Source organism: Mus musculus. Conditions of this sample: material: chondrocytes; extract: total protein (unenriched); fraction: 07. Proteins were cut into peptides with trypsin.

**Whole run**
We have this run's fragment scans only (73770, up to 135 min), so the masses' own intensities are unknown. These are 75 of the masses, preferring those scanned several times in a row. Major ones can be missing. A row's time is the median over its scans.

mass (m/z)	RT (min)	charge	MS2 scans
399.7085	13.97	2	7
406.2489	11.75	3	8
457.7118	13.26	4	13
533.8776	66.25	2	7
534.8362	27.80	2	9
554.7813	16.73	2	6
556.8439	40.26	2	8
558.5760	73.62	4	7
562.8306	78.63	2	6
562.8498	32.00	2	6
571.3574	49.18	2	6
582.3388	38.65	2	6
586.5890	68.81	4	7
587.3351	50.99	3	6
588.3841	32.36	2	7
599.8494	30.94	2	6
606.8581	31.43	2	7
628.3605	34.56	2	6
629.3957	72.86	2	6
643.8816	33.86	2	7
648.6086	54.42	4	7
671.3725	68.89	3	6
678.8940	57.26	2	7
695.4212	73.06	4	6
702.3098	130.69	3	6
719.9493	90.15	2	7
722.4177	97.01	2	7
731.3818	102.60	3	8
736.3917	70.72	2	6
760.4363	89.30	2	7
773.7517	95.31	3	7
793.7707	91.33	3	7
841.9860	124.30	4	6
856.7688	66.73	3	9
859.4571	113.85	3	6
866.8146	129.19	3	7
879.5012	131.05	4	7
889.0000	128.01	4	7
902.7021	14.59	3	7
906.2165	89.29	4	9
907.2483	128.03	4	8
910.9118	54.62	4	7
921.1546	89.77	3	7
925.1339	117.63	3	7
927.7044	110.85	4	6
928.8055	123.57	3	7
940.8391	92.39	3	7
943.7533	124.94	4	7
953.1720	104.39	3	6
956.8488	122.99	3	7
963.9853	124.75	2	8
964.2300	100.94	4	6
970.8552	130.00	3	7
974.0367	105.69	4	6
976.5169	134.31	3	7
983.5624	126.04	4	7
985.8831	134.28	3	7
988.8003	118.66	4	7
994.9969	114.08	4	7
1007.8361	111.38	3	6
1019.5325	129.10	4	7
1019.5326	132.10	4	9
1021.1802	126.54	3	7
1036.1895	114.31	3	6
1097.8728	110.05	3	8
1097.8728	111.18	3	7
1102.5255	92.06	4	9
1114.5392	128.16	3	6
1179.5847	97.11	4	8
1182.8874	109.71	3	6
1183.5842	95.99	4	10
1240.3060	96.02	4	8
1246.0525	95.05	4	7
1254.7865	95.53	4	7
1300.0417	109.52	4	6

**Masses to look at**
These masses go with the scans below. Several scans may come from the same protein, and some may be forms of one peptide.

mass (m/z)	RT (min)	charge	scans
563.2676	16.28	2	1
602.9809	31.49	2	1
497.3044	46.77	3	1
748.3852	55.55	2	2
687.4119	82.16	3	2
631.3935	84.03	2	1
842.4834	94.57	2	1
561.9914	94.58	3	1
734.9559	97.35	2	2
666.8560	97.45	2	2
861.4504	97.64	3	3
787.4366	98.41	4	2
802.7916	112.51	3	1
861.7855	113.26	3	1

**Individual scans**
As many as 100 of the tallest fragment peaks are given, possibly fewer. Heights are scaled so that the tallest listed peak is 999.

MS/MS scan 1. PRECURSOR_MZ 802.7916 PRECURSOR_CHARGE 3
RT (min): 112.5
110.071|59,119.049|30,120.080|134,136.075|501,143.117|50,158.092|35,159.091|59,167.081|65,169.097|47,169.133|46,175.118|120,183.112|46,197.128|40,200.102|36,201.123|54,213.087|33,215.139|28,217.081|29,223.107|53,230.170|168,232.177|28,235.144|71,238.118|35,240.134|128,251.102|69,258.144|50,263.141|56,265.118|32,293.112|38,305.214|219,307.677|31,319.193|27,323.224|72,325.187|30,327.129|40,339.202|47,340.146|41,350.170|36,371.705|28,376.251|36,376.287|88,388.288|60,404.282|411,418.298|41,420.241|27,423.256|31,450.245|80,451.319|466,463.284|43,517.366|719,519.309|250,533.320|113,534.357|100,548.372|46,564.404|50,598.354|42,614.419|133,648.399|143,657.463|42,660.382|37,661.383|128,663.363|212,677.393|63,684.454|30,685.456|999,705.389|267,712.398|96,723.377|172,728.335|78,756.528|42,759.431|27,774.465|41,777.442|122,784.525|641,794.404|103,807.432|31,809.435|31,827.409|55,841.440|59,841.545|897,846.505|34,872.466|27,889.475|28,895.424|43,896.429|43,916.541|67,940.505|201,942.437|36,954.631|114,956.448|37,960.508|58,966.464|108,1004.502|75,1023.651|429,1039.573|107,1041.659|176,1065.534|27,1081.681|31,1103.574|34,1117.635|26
Rank 1: (+304.21)-VLPAVGISYVVYENM(+15.99)K(+304.21)
Confidence: confident
Protein: Mitochondrial adenyl nucleotide antiporter SLC25A24 (Slc25a24, Q8BMD8)
Annotation: 136.075 -> imm(Y), 169.097 -> int PA, 183.112 -> int IS-H2O, 201.123 -> int IS, 223.107 -> int SY-CO, 235.144 -> int YV-CO, 240.134 -> int GIS-H2O, 251.102 -> int SY, 258.144 -> int GIS, 263.141 -> int YV, 265.118 -> int YE-CO, 293.112 -> int YE, 305.214 -> intact tag, 325.187 -> int PAVG, 350.170 -> int SYV, 376.287 -> a1, 404.282 -> b1, 451.319 -> y1, 517.366 -> b2, 534.357 -> y2-CH4SO, 598.354 -> y2, 614.419 -> b3, 648.399 -> y3-CH4SO, 657.463 -> a4, 685.456 -> b4, 712.398 -> y3, 756.528 -> a5, 777.442 -> y4-CH4SO, 784.525 -> b5, 841.440 -> y4, 841.545 -> b6, 940.505 -> y5-CH4SO, 954.631 -> b7, 1004.502 -> y5, 1023.651 -> b8-H2O, 1039.573 -> y6-CH4SO, 1041.659 -> b8, 1103.574 -> y6

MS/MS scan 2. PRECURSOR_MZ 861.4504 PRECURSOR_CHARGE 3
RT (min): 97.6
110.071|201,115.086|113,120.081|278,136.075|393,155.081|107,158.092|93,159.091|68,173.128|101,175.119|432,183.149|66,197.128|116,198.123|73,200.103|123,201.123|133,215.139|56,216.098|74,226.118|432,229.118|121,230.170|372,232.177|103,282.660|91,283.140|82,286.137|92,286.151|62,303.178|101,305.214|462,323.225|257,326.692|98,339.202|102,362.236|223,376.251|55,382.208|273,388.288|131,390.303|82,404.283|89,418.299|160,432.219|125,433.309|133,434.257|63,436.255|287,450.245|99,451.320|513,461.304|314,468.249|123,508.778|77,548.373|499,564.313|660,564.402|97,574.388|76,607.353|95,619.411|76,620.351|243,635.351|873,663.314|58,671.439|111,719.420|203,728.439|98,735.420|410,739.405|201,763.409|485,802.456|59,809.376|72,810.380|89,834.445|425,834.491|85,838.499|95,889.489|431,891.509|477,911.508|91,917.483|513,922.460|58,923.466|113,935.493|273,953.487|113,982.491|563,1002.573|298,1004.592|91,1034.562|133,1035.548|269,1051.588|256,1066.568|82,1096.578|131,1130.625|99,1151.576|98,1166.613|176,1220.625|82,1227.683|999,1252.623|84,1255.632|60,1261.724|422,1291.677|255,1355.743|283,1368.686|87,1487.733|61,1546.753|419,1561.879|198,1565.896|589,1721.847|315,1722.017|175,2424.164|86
Rank 1: (+304.21)-MQAQATVEGAPQLSM(+15.99)VGLFQR
Confidence: confident
Protein: Mitochondrial adenyl nucleotide antiporter SLC25A24 (Slc25a24, Q8BMD8)
Annotation: 120.081 -> imm(F), 158.092 -> y1-NH3, 175.119 -> y1, 226.118 -> int GAP, 286.151 -> y2-NH3, 303.178 -> y2, 305.214 -> intact tag, 339.202 -> int PQL, 436.255 -> b1, 450.245 -> y3, 564.313 -> b2, 607.353 -> a3, 620.351 -> y5, 635.351 -> b3, 719.420 -> y6, 763.409 -> b4, 802.456 -> y7-CH4SO, 834.445 -> b5, 889.489 -> y8-CH4SO, 917.483 -> b6-H2O, 935.493 -> b6, 953.487 -> y8, 1002.573 -> y9-CH4SO, 1034.562 -> b7, 1066.568 -> y9, 1130.625 -> y10-CH4SO, 1220.625 -> b9, 1227.683 -> y11-CH4SO, 1291.677 -> p(2+), 1355.743 -> y13-CH4SO

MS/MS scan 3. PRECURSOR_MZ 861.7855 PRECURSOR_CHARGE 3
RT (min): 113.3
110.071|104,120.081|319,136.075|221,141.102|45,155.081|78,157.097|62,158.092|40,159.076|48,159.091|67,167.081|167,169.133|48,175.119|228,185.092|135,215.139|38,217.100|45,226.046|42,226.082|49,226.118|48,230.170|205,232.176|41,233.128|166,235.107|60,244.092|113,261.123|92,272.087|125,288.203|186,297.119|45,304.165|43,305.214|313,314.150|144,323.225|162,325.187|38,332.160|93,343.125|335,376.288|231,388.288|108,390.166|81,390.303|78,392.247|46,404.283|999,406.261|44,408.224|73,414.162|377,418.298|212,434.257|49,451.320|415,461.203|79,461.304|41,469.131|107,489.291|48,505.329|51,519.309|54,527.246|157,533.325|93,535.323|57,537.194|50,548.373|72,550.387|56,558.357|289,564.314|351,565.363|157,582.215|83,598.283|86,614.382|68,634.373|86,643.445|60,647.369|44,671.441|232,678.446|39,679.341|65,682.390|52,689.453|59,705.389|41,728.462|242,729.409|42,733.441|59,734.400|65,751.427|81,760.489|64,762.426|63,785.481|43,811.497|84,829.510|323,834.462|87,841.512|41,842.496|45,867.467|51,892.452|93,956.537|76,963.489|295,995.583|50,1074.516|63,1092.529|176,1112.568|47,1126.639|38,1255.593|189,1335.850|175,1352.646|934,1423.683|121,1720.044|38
Rank 1: (+304.21)-VPGLGTPSFAPYEANVDFEIR
Confidence: confident
Protein: DNA polymerase delta catalytic subunit (Pold1, P52431)
Annotation: 120.081 -> imm(F), 136.075 -> imm(Y), 155.081 -> int PG, 157.097 -> int PS-CO, 158.092 -> y1-NH3, 159.076 -> int GT, 167.081 -> int PS-H2O, 175.119 -> y1, 185.092 -> int PS, 233.128 -> int PY-CO, 235.107 -> int SF, 261.123 -> int PY, 288.203 -> y2, 305.214 -> intact tag, 314.150 -> int PSF-H2O, 325.187 -> int PGLG, 332.160 -> int PSF, 376.288 -> a1, 390.166 -> int PYE, 404.283 -> b1, 461.203 -> int APYE, 558.357 -> b3, 564.314 -> y4, 643.445 -> a4, 671.441 -> b4, 679.341 -> y5, 728.462 -> b5, 811.497 -> b6-H2O, 829.510 -> b6, 892.452 -> y7, 963.489 -> y8, 995.583 -> b8-H2O, 1074.516 -> y9-H2O, 1092.529 -> y9, 1255.593 -> y10, 1352.646 -> y11, 1423.683 -> y12

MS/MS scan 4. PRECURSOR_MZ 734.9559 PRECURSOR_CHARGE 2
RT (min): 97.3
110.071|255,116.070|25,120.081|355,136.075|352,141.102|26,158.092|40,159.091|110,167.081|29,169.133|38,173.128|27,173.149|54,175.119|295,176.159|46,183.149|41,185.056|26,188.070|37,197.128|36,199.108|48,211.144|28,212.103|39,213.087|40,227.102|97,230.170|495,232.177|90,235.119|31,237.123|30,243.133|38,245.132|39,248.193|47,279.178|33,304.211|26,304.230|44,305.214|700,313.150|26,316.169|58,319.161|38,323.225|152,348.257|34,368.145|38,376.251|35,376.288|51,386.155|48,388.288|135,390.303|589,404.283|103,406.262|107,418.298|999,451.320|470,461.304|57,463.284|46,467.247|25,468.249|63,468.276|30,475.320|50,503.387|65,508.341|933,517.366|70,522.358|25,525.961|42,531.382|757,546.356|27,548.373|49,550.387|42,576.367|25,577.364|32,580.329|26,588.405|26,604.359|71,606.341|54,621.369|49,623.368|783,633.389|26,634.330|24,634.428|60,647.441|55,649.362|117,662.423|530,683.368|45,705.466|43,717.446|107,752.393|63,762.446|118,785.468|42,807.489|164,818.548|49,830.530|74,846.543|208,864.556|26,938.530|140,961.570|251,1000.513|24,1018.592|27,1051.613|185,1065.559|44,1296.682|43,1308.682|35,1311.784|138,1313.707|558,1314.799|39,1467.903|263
Rank 1: (+304.21)-ILMAIN(+0.98)GK(+304.21)
Confidence: confident
Protein: Membrane-associated progesterone receptor component 1 (Pgrmc1, O55022)
Annotation: 245.132 -> int LM, 305.214 -> intact tag, 316.169 -> int LMA, 390.303 -> a1, 418.298 -> b1, 451.320 -> y1, 503.387 -> a2, 508.341 -> y2, 531.382 -> b2, 606.341 -> y3-NH3, 623.368 -> y3, 634.428 -> a3, 662.423 -> b3, 807.489 -> y5, 818.548 -> a5, 846.543 -> b5, 938.530 -> y6, 961.570 -> b6, 1018.592 -> b7, 1051.613 -> y7

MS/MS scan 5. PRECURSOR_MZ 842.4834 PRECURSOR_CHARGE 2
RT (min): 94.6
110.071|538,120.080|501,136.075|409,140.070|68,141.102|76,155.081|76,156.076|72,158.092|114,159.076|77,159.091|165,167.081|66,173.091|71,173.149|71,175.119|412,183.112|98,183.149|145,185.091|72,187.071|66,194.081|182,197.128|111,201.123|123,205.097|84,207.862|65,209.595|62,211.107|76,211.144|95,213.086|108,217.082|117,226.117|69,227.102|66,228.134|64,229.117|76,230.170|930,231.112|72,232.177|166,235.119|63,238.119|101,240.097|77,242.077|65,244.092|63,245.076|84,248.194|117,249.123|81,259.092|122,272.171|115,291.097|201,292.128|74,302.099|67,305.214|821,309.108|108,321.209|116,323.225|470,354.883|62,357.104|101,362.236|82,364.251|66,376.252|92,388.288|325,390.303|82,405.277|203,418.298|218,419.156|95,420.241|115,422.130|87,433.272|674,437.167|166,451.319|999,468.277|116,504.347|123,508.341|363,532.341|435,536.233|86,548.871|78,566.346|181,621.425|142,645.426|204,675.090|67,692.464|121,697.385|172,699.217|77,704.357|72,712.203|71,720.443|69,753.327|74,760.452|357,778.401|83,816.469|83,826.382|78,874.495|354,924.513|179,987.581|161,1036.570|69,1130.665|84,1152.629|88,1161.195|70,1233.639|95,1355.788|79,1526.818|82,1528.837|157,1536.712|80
Rank 1: (+304.21)-QVLDNLMDK(+304.21)
Confidence: confident
Protein: Ras association (RalGDS/AF-6) and pleckstrin homology domains 1 (Raph1, F2Z3U3)
Annotation: 305.214 -> intact tag, 405.277 -> a1, 433.272 -> b1, 451.319 -> y1, 504.347 -> a2, 532.341 -> b2, 566.346 -> y2, 645.426 -> b3, 697.385 -> y3, 760.452 -> b4, 874.495 -> b5, 924.513 -> y5, 987.581 -> b6, 1152.629 -> y7, 1233.639 -> b8

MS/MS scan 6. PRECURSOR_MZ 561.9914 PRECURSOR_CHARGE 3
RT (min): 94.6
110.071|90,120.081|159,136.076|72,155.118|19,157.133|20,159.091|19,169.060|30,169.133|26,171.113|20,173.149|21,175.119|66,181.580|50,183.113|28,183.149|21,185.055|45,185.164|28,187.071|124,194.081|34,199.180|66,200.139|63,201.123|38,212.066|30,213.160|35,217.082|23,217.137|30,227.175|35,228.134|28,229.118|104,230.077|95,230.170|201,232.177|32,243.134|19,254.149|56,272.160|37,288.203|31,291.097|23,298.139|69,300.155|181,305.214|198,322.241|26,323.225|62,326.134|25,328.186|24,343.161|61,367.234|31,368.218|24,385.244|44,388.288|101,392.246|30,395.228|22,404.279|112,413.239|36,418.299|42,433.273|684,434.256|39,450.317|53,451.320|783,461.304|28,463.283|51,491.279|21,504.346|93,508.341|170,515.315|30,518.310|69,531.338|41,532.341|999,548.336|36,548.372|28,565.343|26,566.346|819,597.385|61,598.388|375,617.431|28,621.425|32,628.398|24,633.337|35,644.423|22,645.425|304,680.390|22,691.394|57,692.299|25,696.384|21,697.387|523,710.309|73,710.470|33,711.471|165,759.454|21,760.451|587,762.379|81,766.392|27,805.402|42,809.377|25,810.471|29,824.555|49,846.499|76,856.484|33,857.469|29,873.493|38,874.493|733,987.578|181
Same neutral mass as scan 5, in a different charge state and at about the same time. Shared peaks include scan 5's b2, b3, b4, b5, b6, y1, y2 and y3.
Rank 1: (+304.21)-QVLDNLMDK(+304.21)
Confidence: confident
Protein: Ras association (RalGDS/AF-6) and pleckstrin homology domains 1 (Raph1, F2Z3U3)
Annotation: 185.164 -> int VL-CO, 200.139 -> int NL-CO, 201.123 -> int LD-CO, 213.160 -> int VL, 228.134 -> int NL, 229.118 -> int LD, 230.077 -> int DN, 305.214 -> intact tag, 328.186 -> int VLD, 343.161 -> int LDN, 433.273 -> b1, 451.320 -> y1, 504.346 -> a2, 515.315 -> b2-NH3, 532.341 -> b2, 548.336 -> y2-H2O, 566.346 -> y2, 617.431 -> a3, 628.398 -> b3-NH3, 645.425 -> b3, 697.387 -> y3, 760.451 -> b4, 810.471 -> y4, 846.499 -> a5, 856.484 -> b5-H2O, 857.469 -> b5-NH3, 874.493 -> b5, 987.578 -> b6

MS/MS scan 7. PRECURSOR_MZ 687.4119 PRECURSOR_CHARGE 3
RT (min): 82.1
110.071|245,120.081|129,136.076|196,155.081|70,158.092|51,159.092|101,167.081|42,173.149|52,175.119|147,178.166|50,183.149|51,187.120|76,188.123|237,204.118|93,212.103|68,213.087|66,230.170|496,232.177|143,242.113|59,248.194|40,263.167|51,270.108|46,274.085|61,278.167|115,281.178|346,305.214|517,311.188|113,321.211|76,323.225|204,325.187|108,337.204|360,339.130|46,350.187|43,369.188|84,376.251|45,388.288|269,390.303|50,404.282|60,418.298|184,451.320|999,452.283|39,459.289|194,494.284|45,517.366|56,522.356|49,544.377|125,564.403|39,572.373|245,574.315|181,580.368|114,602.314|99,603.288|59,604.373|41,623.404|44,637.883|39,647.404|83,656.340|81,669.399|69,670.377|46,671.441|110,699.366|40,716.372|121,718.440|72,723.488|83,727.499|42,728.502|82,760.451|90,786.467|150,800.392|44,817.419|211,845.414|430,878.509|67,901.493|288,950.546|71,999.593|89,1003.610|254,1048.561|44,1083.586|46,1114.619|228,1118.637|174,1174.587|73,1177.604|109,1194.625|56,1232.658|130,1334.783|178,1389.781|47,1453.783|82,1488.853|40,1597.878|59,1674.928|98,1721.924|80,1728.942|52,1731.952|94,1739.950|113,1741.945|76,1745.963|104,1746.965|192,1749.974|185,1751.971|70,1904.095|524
Rank 1: (+304.21)-PGLVDDFEK(+304.21)K(+304.21)
Confidence: confident
Protein: ATP synthase peripheral stalk subunit d, mitochondrial (Atp5pd, Q9DCX2)
Annotation: 120.081 -> imm(F), 305.214 -> intact tag, 451.320 -> y1, 459.289 -> b2, 544.377 -> a3, 572.373 -> b3, 580.368 -> y4(2+), 637.883 -> y5(2+), 671.441 -> b4, 786.467 -> b5, 901.493 -> b6, 1048.561 -> b7, 1177.604 -> b8, 1389.781 -> y6, 1488.853 -> y7

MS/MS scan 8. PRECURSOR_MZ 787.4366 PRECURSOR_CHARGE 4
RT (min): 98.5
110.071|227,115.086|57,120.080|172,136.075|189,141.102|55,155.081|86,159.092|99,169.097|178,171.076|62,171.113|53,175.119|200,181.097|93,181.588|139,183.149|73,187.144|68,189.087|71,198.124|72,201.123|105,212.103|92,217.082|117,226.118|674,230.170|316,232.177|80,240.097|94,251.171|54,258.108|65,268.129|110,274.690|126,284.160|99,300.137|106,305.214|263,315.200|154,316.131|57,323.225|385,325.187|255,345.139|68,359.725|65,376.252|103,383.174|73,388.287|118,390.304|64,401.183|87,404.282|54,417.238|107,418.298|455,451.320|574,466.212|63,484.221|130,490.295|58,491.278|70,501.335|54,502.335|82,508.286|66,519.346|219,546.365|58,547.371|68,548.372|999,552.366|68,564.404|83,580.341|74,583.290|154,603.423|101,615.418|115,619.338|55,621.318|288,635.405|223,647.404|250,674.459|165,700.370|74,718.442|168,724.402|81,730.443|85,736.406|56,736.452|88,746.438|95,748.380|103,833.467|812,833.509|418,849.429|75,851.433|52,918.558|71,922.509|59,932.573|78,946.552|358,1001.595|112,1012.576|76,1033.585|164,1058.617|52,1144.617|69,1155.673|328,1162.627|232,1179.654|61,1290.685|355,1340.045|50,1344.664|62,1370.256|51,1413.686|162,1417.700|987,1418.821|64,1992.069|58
Rank 1: (+304.21)-LTQADISEQPAMTTVVPQVPTSPK(+304.21)
Confidence: confident
Protein: Ras association (RalGDS/AF-6) and pleckstrin homology domains 1 (Raph1, F2Z3U3)
Annotation: 274.690 -> y2(2+), 300.137 -> int PAM, 305.214 -> intact tag, 325.187 -> int VPQ, 345.139 -> int SEQ, 359.725 -> y4-H2O(2+), 390.304 -> a1, 401.183 -> int PAMT, 418.298 -> b1, 451.320 -> y1, 501.335 -> b2-H2O, 519.346 -> b2, 548.372 -> y2, 635.405 -> y3, 647.404 -> b3, 718.442 -> b4, 736.452 -> y4, 833.467 -> b5, 833.509 -> y5, 918.558 -> a6, 932.573 -> y6, 946.552 -> b6, 1033.585 -> b7, 1144.617 -> b8-H2O, 1162.627 -> b8, 1290.685 -> b9

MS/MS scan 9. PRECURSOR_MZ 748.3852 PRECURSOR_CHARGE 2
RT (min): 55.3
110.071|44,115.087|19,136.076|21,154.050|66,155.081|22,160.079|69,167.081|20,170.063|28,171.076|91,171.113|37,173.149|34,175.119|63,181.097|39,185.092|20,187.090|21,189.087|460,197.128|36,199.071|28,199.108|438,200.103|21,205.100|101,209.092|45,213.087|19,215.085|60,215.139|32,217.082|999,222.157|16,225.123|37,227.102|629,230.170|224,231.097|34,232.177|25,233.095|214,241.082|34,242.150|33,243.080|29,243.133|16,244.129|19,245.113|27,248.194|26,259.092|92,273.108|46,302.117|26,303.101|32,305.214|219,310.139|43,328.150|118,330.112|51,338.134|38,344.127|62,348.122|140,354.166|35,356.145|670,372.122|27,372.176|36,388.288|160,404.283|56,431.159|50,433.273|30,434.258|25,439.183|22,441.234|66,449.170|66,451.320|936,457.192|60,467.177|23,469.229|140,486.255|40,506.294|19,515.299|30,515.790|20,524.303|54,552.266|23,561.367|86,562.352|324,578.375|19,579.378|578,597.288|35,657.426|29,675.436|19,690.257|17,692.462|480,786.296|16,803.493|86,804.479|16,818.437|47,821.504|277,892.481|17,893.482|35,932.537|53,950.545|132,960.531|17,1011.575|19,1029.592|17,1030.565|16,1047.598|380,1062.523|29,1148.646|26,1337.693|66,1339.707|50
Rank 1: SEMTPEELQK(+304.21)
Confidence: confident
Protein: Small nuclear ribonucleoprotein Sm D2 (Snrpd2, P62317)
Annotation: 171.113 -> int TP-CO, 181.097 -> int TP-H2O, 189.087 -> a2, 199.071 -> b2-H2O, 199.108 -> int TP, 205.100 -> int MT-CO, 209.092 -> int PE-H2O, 215.085 -> int MT-H2O, 215.139 -> int EL-CO, 217.082 -> b2, 225.123 -> int EL-H2O, 227.102 -> int PE, 231.097 -> int EE-CO, 233.095 -> int MT, 241.082 -> int EE-H2O, 242.150 -> int LQ, 243.133 -> int EL, 259.092 -> int EE, 305.214 -> intact tag, 310.139 -> int TPE-H2O, 328.150 -> int TPE, 330.112 -> b3-H2O, 338.134 -> int PEE-H2O, 348.122 -> b3, 354.166 -> int EEL-H2O, 356.145 -> int PEE, 372.176 -> int EEL, 431.159 -> b4-H2O, 449.170 -> b4, 451.320 -> y1, 457.192 -> int TPEE, 469.229 -> int PEEL, 515.299 -> y6-H2O(2+), 515.790 -> y6-NH3(2+), 524.303 -> y6(2+), 561.367 -> y2-H2O, 562.352 -> y2-NH3, 579.378 -> y2, 597.288 -> int PEELQ, 675.436 -> y3-NH3, 692.462 -> y3, 786.296 -> b7-H2O, 803.493 -> y4-H2O, 804.479 -> y4-NH3, 821.504 -> y4, 932.537 -> y5-H2O, 950.545 -> y5, 1029.592 -> y6-H2O, 1030.565 -> y6-NH3, 1047.598 -> y6, 1148.646 -> y7

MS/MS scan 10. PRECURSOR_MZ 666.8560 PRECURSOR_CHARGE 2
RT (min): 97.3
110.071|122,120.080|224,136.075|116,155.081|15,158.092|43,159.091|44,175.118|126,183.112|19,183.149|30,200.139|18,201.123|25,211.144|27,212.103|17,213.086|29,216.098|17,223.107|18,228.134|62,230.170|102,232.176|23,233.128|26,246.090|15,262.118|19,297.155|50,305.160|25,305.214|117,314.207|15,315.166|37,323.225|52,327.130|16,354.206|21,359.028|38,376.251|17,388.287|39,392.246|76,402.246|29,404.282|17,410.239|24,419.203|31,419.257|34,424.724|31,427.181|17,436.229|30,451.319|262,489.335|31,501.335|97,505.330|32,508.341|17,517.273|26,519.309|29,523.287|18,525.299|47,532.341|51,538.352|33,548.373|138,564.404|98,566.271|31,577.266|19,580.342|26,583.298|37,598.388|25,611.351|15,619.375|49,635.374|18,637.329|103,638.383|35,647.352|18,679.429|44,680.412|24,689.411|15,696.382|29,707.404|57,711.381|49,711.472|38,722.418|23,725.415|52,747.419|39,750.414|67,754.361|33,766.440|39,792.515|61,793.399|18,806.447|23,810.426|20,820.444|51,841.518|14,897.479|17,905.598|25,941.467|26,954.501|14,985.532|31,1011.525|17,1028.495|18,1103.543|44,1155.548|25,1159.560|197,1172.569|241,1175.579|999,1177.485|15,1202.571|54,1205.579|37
Rank 1: (+304.21)-SMNIFGGFR
Confidence: confident
Protein: Mitochondrial adenyl nucleotide antiporter SLC25A24 (Slc25a24, Q8BMD8)
Annotation: 120.080 -> imm(F), 158.092 -> y1-NH3, 175.118 -> y1, 305.160 -> y2-NH3, 305.214 -> intact tag, 392.246 -> b1, 419.203 -> y4-NH3, 436.229 -> y4, 523.287 -> b2, 566.271 -> y5-NH3, 583.298 -> y5, 637.329 -> b3, 696.382 -> y6, 722.418 -> a4, 750.414 -> b4, 793.399 -> y7-NH3, 810.426 -> y7, 897.479 -> b5, 941.467 -> y8, 954.501 -> b6, 1011.525 -> b7

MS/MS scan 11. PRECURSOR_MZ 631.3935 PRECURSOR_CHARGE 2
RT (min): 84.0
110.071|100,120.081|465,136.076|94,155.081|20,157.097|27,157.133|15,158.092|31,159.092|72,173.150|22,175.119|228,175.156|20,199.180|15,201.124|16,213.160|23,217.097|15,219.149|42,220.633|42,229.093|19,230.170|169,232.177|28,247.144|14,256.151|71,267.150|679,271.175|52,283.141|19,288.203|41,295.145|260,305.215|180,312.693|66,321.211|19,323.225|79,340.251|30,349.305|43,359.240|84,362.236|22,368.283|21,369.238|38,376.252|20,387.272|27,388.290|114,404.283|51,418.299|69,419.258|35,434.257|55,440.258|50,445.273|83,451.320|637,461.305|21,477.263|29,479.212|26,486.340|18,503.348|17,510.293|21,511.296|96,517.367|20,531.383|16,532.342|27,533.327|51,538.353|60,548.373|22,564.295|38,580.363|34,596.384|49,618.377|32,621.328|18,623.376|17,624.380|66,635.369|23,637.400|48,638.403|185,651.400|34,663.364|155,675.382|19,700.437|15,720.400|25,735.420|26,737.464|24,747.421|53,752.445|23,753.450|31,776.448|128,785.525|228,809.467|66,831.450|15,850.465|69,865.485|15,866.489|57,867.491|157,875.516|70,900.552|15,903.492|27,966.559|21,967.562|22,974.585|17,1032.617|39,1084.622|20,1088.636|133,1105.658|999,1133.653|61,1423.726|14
Rank 1: (+304.21)-GDSVIVVLR
Confidence: probable
Protein: Small nuclear ribonucleoprotein Sm D2 (Snrpd2, P62317)
Annotation: 158.092 -> y1-NH3, 175.119 -> y1, 271.175 -> y2-NH3, 288.203 -> y2, 305.215 -> intact tag, 362.236 -> b1, 387.272 -> y3, 477.263 -> b2, 486.340 -> y4, 564.295 -> b3, 635.369 -> a4, 663.364 -> b4, 776.448 -> b5, 785.525 -> y7, 875.516 -> b6, 900.552 -> y8, 974.585 -> b7

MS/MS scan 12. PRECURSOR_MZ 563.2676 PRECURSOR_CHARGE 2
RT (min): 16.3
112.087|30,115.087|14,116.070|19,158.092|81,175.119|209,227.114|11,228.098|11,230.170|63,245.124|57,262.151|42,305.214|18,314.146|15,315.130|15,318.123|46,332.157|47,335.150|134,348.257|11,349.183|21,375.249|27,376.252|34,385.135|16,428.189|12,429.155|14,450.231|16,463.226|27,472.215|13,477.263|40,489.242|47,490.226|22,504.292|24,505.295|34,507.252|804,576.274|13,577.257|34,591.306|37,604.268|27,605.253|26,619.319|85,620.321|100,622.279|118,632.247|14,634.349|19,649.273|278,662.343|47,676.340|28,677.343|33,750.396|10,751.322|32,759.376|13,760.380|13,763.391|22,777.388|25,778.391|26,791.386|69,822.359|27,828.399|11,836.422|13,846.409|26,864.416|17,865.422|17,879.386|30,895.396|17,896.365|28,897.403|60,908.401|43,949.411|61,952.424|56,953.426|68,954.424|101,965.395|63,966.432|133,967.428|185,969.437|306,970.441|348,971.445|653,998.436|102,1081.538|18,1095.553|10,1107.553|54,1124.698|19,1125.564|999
Rank 1: (+304.21)-GDGGAEC(+57.02)R
Confidence: probable
Protein: Intron Large complex component GCFC2 (Gcfc2, Q8BKT3)
Annotation: 112.087 -> imm(R-NH3), 158.092 -> y1-NH3, 175.119 -> y1, 305.214 -> intact tag, 318.123 -> y2-NH3, 335.150 -> y2, 477.263 -> b2, 591.306 -> b4, 632.247 -> y6-NH3, 634.349 -> a5, 649.273 -> y6, 662.343 -> b5, 763.391 -> a6, 791.386 -> b6

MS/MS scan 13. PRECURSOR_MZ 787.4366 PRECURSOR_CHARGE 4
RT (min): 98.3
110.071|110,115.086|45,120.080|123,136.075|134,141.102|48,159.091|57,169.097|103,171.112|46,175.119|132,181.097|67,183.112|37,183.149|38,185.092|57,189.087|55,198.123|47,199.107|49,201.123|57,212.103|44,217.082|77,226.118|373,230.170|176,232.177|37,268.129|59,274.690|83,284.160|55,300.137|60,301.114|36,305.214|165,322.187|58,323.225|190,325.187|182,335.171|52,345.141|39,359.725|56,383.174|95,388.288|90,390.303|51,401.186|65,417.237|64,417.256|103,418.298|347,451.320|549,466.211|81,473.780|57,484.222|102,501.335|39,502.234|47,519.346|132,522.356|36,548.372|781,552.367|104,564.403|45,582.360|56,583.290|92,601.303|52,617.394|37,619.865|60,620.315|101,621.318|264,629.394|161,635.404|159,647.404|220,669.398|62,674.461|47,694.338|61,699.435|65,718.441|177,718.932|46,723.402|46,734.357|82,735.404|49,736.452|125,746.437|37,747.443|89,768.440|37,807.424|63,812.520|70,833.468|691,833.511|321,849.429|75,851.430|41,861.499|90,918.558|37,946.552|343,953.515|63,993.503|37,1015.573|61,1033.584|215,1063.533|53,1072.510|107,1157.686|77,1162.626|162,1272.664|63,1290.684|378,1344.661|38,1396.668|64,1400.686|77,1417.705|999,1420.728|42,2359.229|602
Same precursor as scan 8 and at about the same time. Shared peaks include scan 8's b8, b9, y1, y2, y2(2+), y3, y4 and y5.
Rank 1: (+304.21)-LTQADISEQPAMTTVVPQVPTSPK(+304.21)
Confidence: confident
Protein: Ras association (RalGDS/AF-6) and pleckstrin homology domains 1 (Raph1, F2Z3U3)
Annotation: 141.102 -> int PA-CO, 169.097 -> int PA, 171.112 -> int PT-CO, 181.097 -> int PT-H2O, 183.112 -> int IS-H2O, 185.092 -> int SP, 189.087 -> int TS, 198.123 -> int QP-CO, 199.107 -> int PT, 201.123 -> int IS, 217.082 -> int SE, 226.118 -> int QP, 274.690 -> y2(2+), 300.137 -> int PAM, 305.214 -> intact tag, 325.187 -> int VPQ, 345.141 -> int SEQ, 359.725 -> y4-H2O(2+), 390.303 -> a1, 401.186 -> int PAMT, 417.256 -> y5(2+), 418.298 -> b1, 451.320 -> y1, 501.335 -> b2-H2O, 502.234 -> int PAMTT, 519.346 -> b2, 548.372 -> y2, 601.303 -> int PAMTTV, 617.394 -> y3-H2O, 629.394 -> b3-H2O, 635.404 -> y3, 647.404 -> b3, 718.441 -> b4, 736.452 -> y4, 833.468 -> b5, 833.511 -> y5, 918.558 -> a6, 946.552 -> b6, 1015.573 -> b7-H2O, 1033.584 -> b7, 1157.686 -> y8, 1162.626 -> b8, 1272.664 -> b9-H2O, 1290.684 -> b9

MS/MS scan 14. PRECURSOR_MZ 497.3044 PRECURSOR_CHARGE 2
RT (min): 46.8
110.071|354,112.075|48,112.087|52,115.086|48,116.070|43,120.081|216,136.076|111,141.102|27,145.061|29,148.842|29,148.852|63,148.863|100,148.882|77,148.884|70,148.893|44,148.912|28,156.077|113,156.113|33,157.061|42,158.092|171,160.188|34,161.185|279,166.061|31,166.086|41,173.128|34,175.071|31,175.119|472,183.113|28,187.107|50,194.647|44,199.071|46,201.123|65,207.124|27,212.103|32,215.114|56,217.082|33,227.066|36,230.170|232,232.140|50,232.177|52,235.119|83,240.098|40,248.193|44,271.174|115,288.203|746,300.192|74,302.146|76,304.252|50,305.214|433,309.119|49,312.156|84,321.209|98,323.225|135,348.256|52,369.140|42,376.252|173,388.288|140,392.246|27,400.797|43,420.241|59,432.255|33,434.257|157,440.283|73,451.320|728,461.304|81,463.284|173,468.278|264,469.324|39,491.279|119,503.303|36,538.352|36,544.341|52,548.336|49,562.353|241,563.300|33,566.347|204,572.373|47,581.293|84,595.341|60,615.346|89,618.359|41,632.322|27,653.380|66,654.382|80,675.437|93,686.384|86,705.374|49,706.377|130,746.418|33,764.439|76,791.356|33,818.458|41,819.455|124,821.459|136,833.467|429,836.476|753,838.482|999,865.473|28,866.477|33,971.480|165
Rank 1: (+304.21)-ASVLSGR
Confidence: probable
Protein: Ras association (RalGDS/AF-6) and pleckstrin homology domains 1 (Raph1, F2Z3U3)
Annotation: 112.087 -> imm(R-NH3), 158.092 -> y1-NH3, 175.119 -> y1, 215.114 -> y2-NH3, 232.140 -> y2, 302.146 -> y3-NH3, 305.214 -> intact tag, 348.256 -> a1, 376.252 -> b1, 432.255 -> y4, 463.284 -> b2, 544.341 -> b3-H2O, 562.353 -> b3, 618.359 -> y6, 675.437 -> b4

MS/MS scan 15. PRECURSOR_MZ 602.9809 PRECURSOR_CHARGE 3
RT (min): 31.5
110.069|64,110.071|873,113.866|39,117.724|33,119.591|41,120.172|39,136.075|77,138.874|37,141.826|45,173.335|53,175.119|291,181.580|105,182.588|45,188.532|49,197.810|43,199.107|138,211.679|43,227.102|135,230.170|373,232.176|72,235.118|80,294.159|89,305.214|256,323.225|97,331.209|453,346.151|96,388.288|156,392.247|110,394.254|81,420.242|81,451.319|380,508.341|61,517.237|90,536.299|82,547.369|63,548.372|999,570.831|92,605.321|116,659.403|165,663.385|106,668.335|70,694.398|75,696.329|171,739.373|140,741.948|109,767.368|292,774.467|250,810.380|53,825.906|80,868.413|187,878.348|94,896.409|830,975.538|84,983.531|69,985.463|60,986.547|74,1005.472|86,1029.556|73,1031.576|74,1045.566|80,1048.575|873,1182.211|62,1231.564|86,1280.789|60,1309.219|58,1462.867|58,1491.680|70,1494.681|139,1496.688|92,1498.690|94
Rank 1: (+304.21)-SGSC(+57.02)AEHPEPK(+304.21)
Confidence: confident
Protein: Ras association (RalGDS/AF-6) and pleckstrin homology domains 1 (Raph1, F2Z3U3)
Annotation: 110.071 -> imm(H), 305.214 -> intact tag, 392.247 -> b1, 451.319 -> y1, 517.237 -> b7(2+), 536.299 -> b3, 548.372 -> y2, 659.403 -> y3-H2O, 668.335 -> a4, 696.329 -> b4, 739.373 -> a5, 767.368 -> b5, 774.467 -> y4, 868.413 -> a6, 896.409 -> b6

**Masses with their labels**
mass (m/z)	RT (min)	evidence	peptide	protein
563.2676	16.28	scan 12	(+304.21)-GDGGAEC(+57.02)R	Gcfc2
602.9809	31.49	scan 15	(+304.21)-SGSC(+57.02)AEHPEPK(+304.21)	Raph1
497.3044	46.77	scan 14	(+304.21)-ASVLSGR	Raph1
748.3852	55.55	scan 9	SEMTPEELQK(+304.21)	Snrpd2
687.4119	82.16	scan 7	(+304.21)-PGLVDDFEK(+304.21)K(+304.21)	Atp5pd
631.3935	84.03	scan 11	(+304.21)-GDSVIVVLR	Snrpd2
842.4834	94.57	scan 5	(+304.21)-QVLDNLMDK(+304.21)	Raph1
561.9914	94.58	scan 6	(+304.21)-QVLDNLMDK(+304.21)	Raph1
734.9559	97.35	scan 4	(+304.21)-ILMAIN(+0.98)GK(+304.21)	Pgrmc1
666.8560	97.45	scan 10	(+304.21)-SMNIFGGFR	Slc25a24
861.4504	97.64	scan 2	(+304.21)-MQAQATVEGAPQLSM(+15.99)VGLFQR	Slc25a24
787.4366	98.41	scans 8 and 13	(+304.21)-LTQADISEQPAMTTVVPQVPTSPK(+304.21)	Raph1
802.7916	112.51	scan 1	(+304.21)-VLPAVGISYVVYENM(+15.99)K(+304.21)	Slc25a24
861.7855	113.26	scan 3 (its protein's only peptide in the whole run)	(+304.21)-VPGLGTPSFAPYEANVDFEIR	Pold1 (rests on one peptide)

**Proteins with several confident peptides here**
- Scans 1, 2 and 10: 3 peptides of Mitochondrial adenyl nucleotide antiporter SLC25A24 (Slc25a24, Q8BMD8). These scans cover residues 229-237, 411-431 and 452-467 of its 475 residues.
- Scans 5, 6, 8, 13, 14 and 15: 4 peptides of Ras association (RalGDS/AF-6) and pleckstrin homology domains 1 (Raph1, F2Z3U3). These scans cover residues 296-304, 998-1008, 1065-1071 and 1148-1171 of its 1266 residues.
- Scans 9 and 11: 2 peptides of Small nuclear ribonucleoprotein Sm D2 (Snrpd2, P62317). These scans cover residues 9-18 and 103-111 of its 118 residues.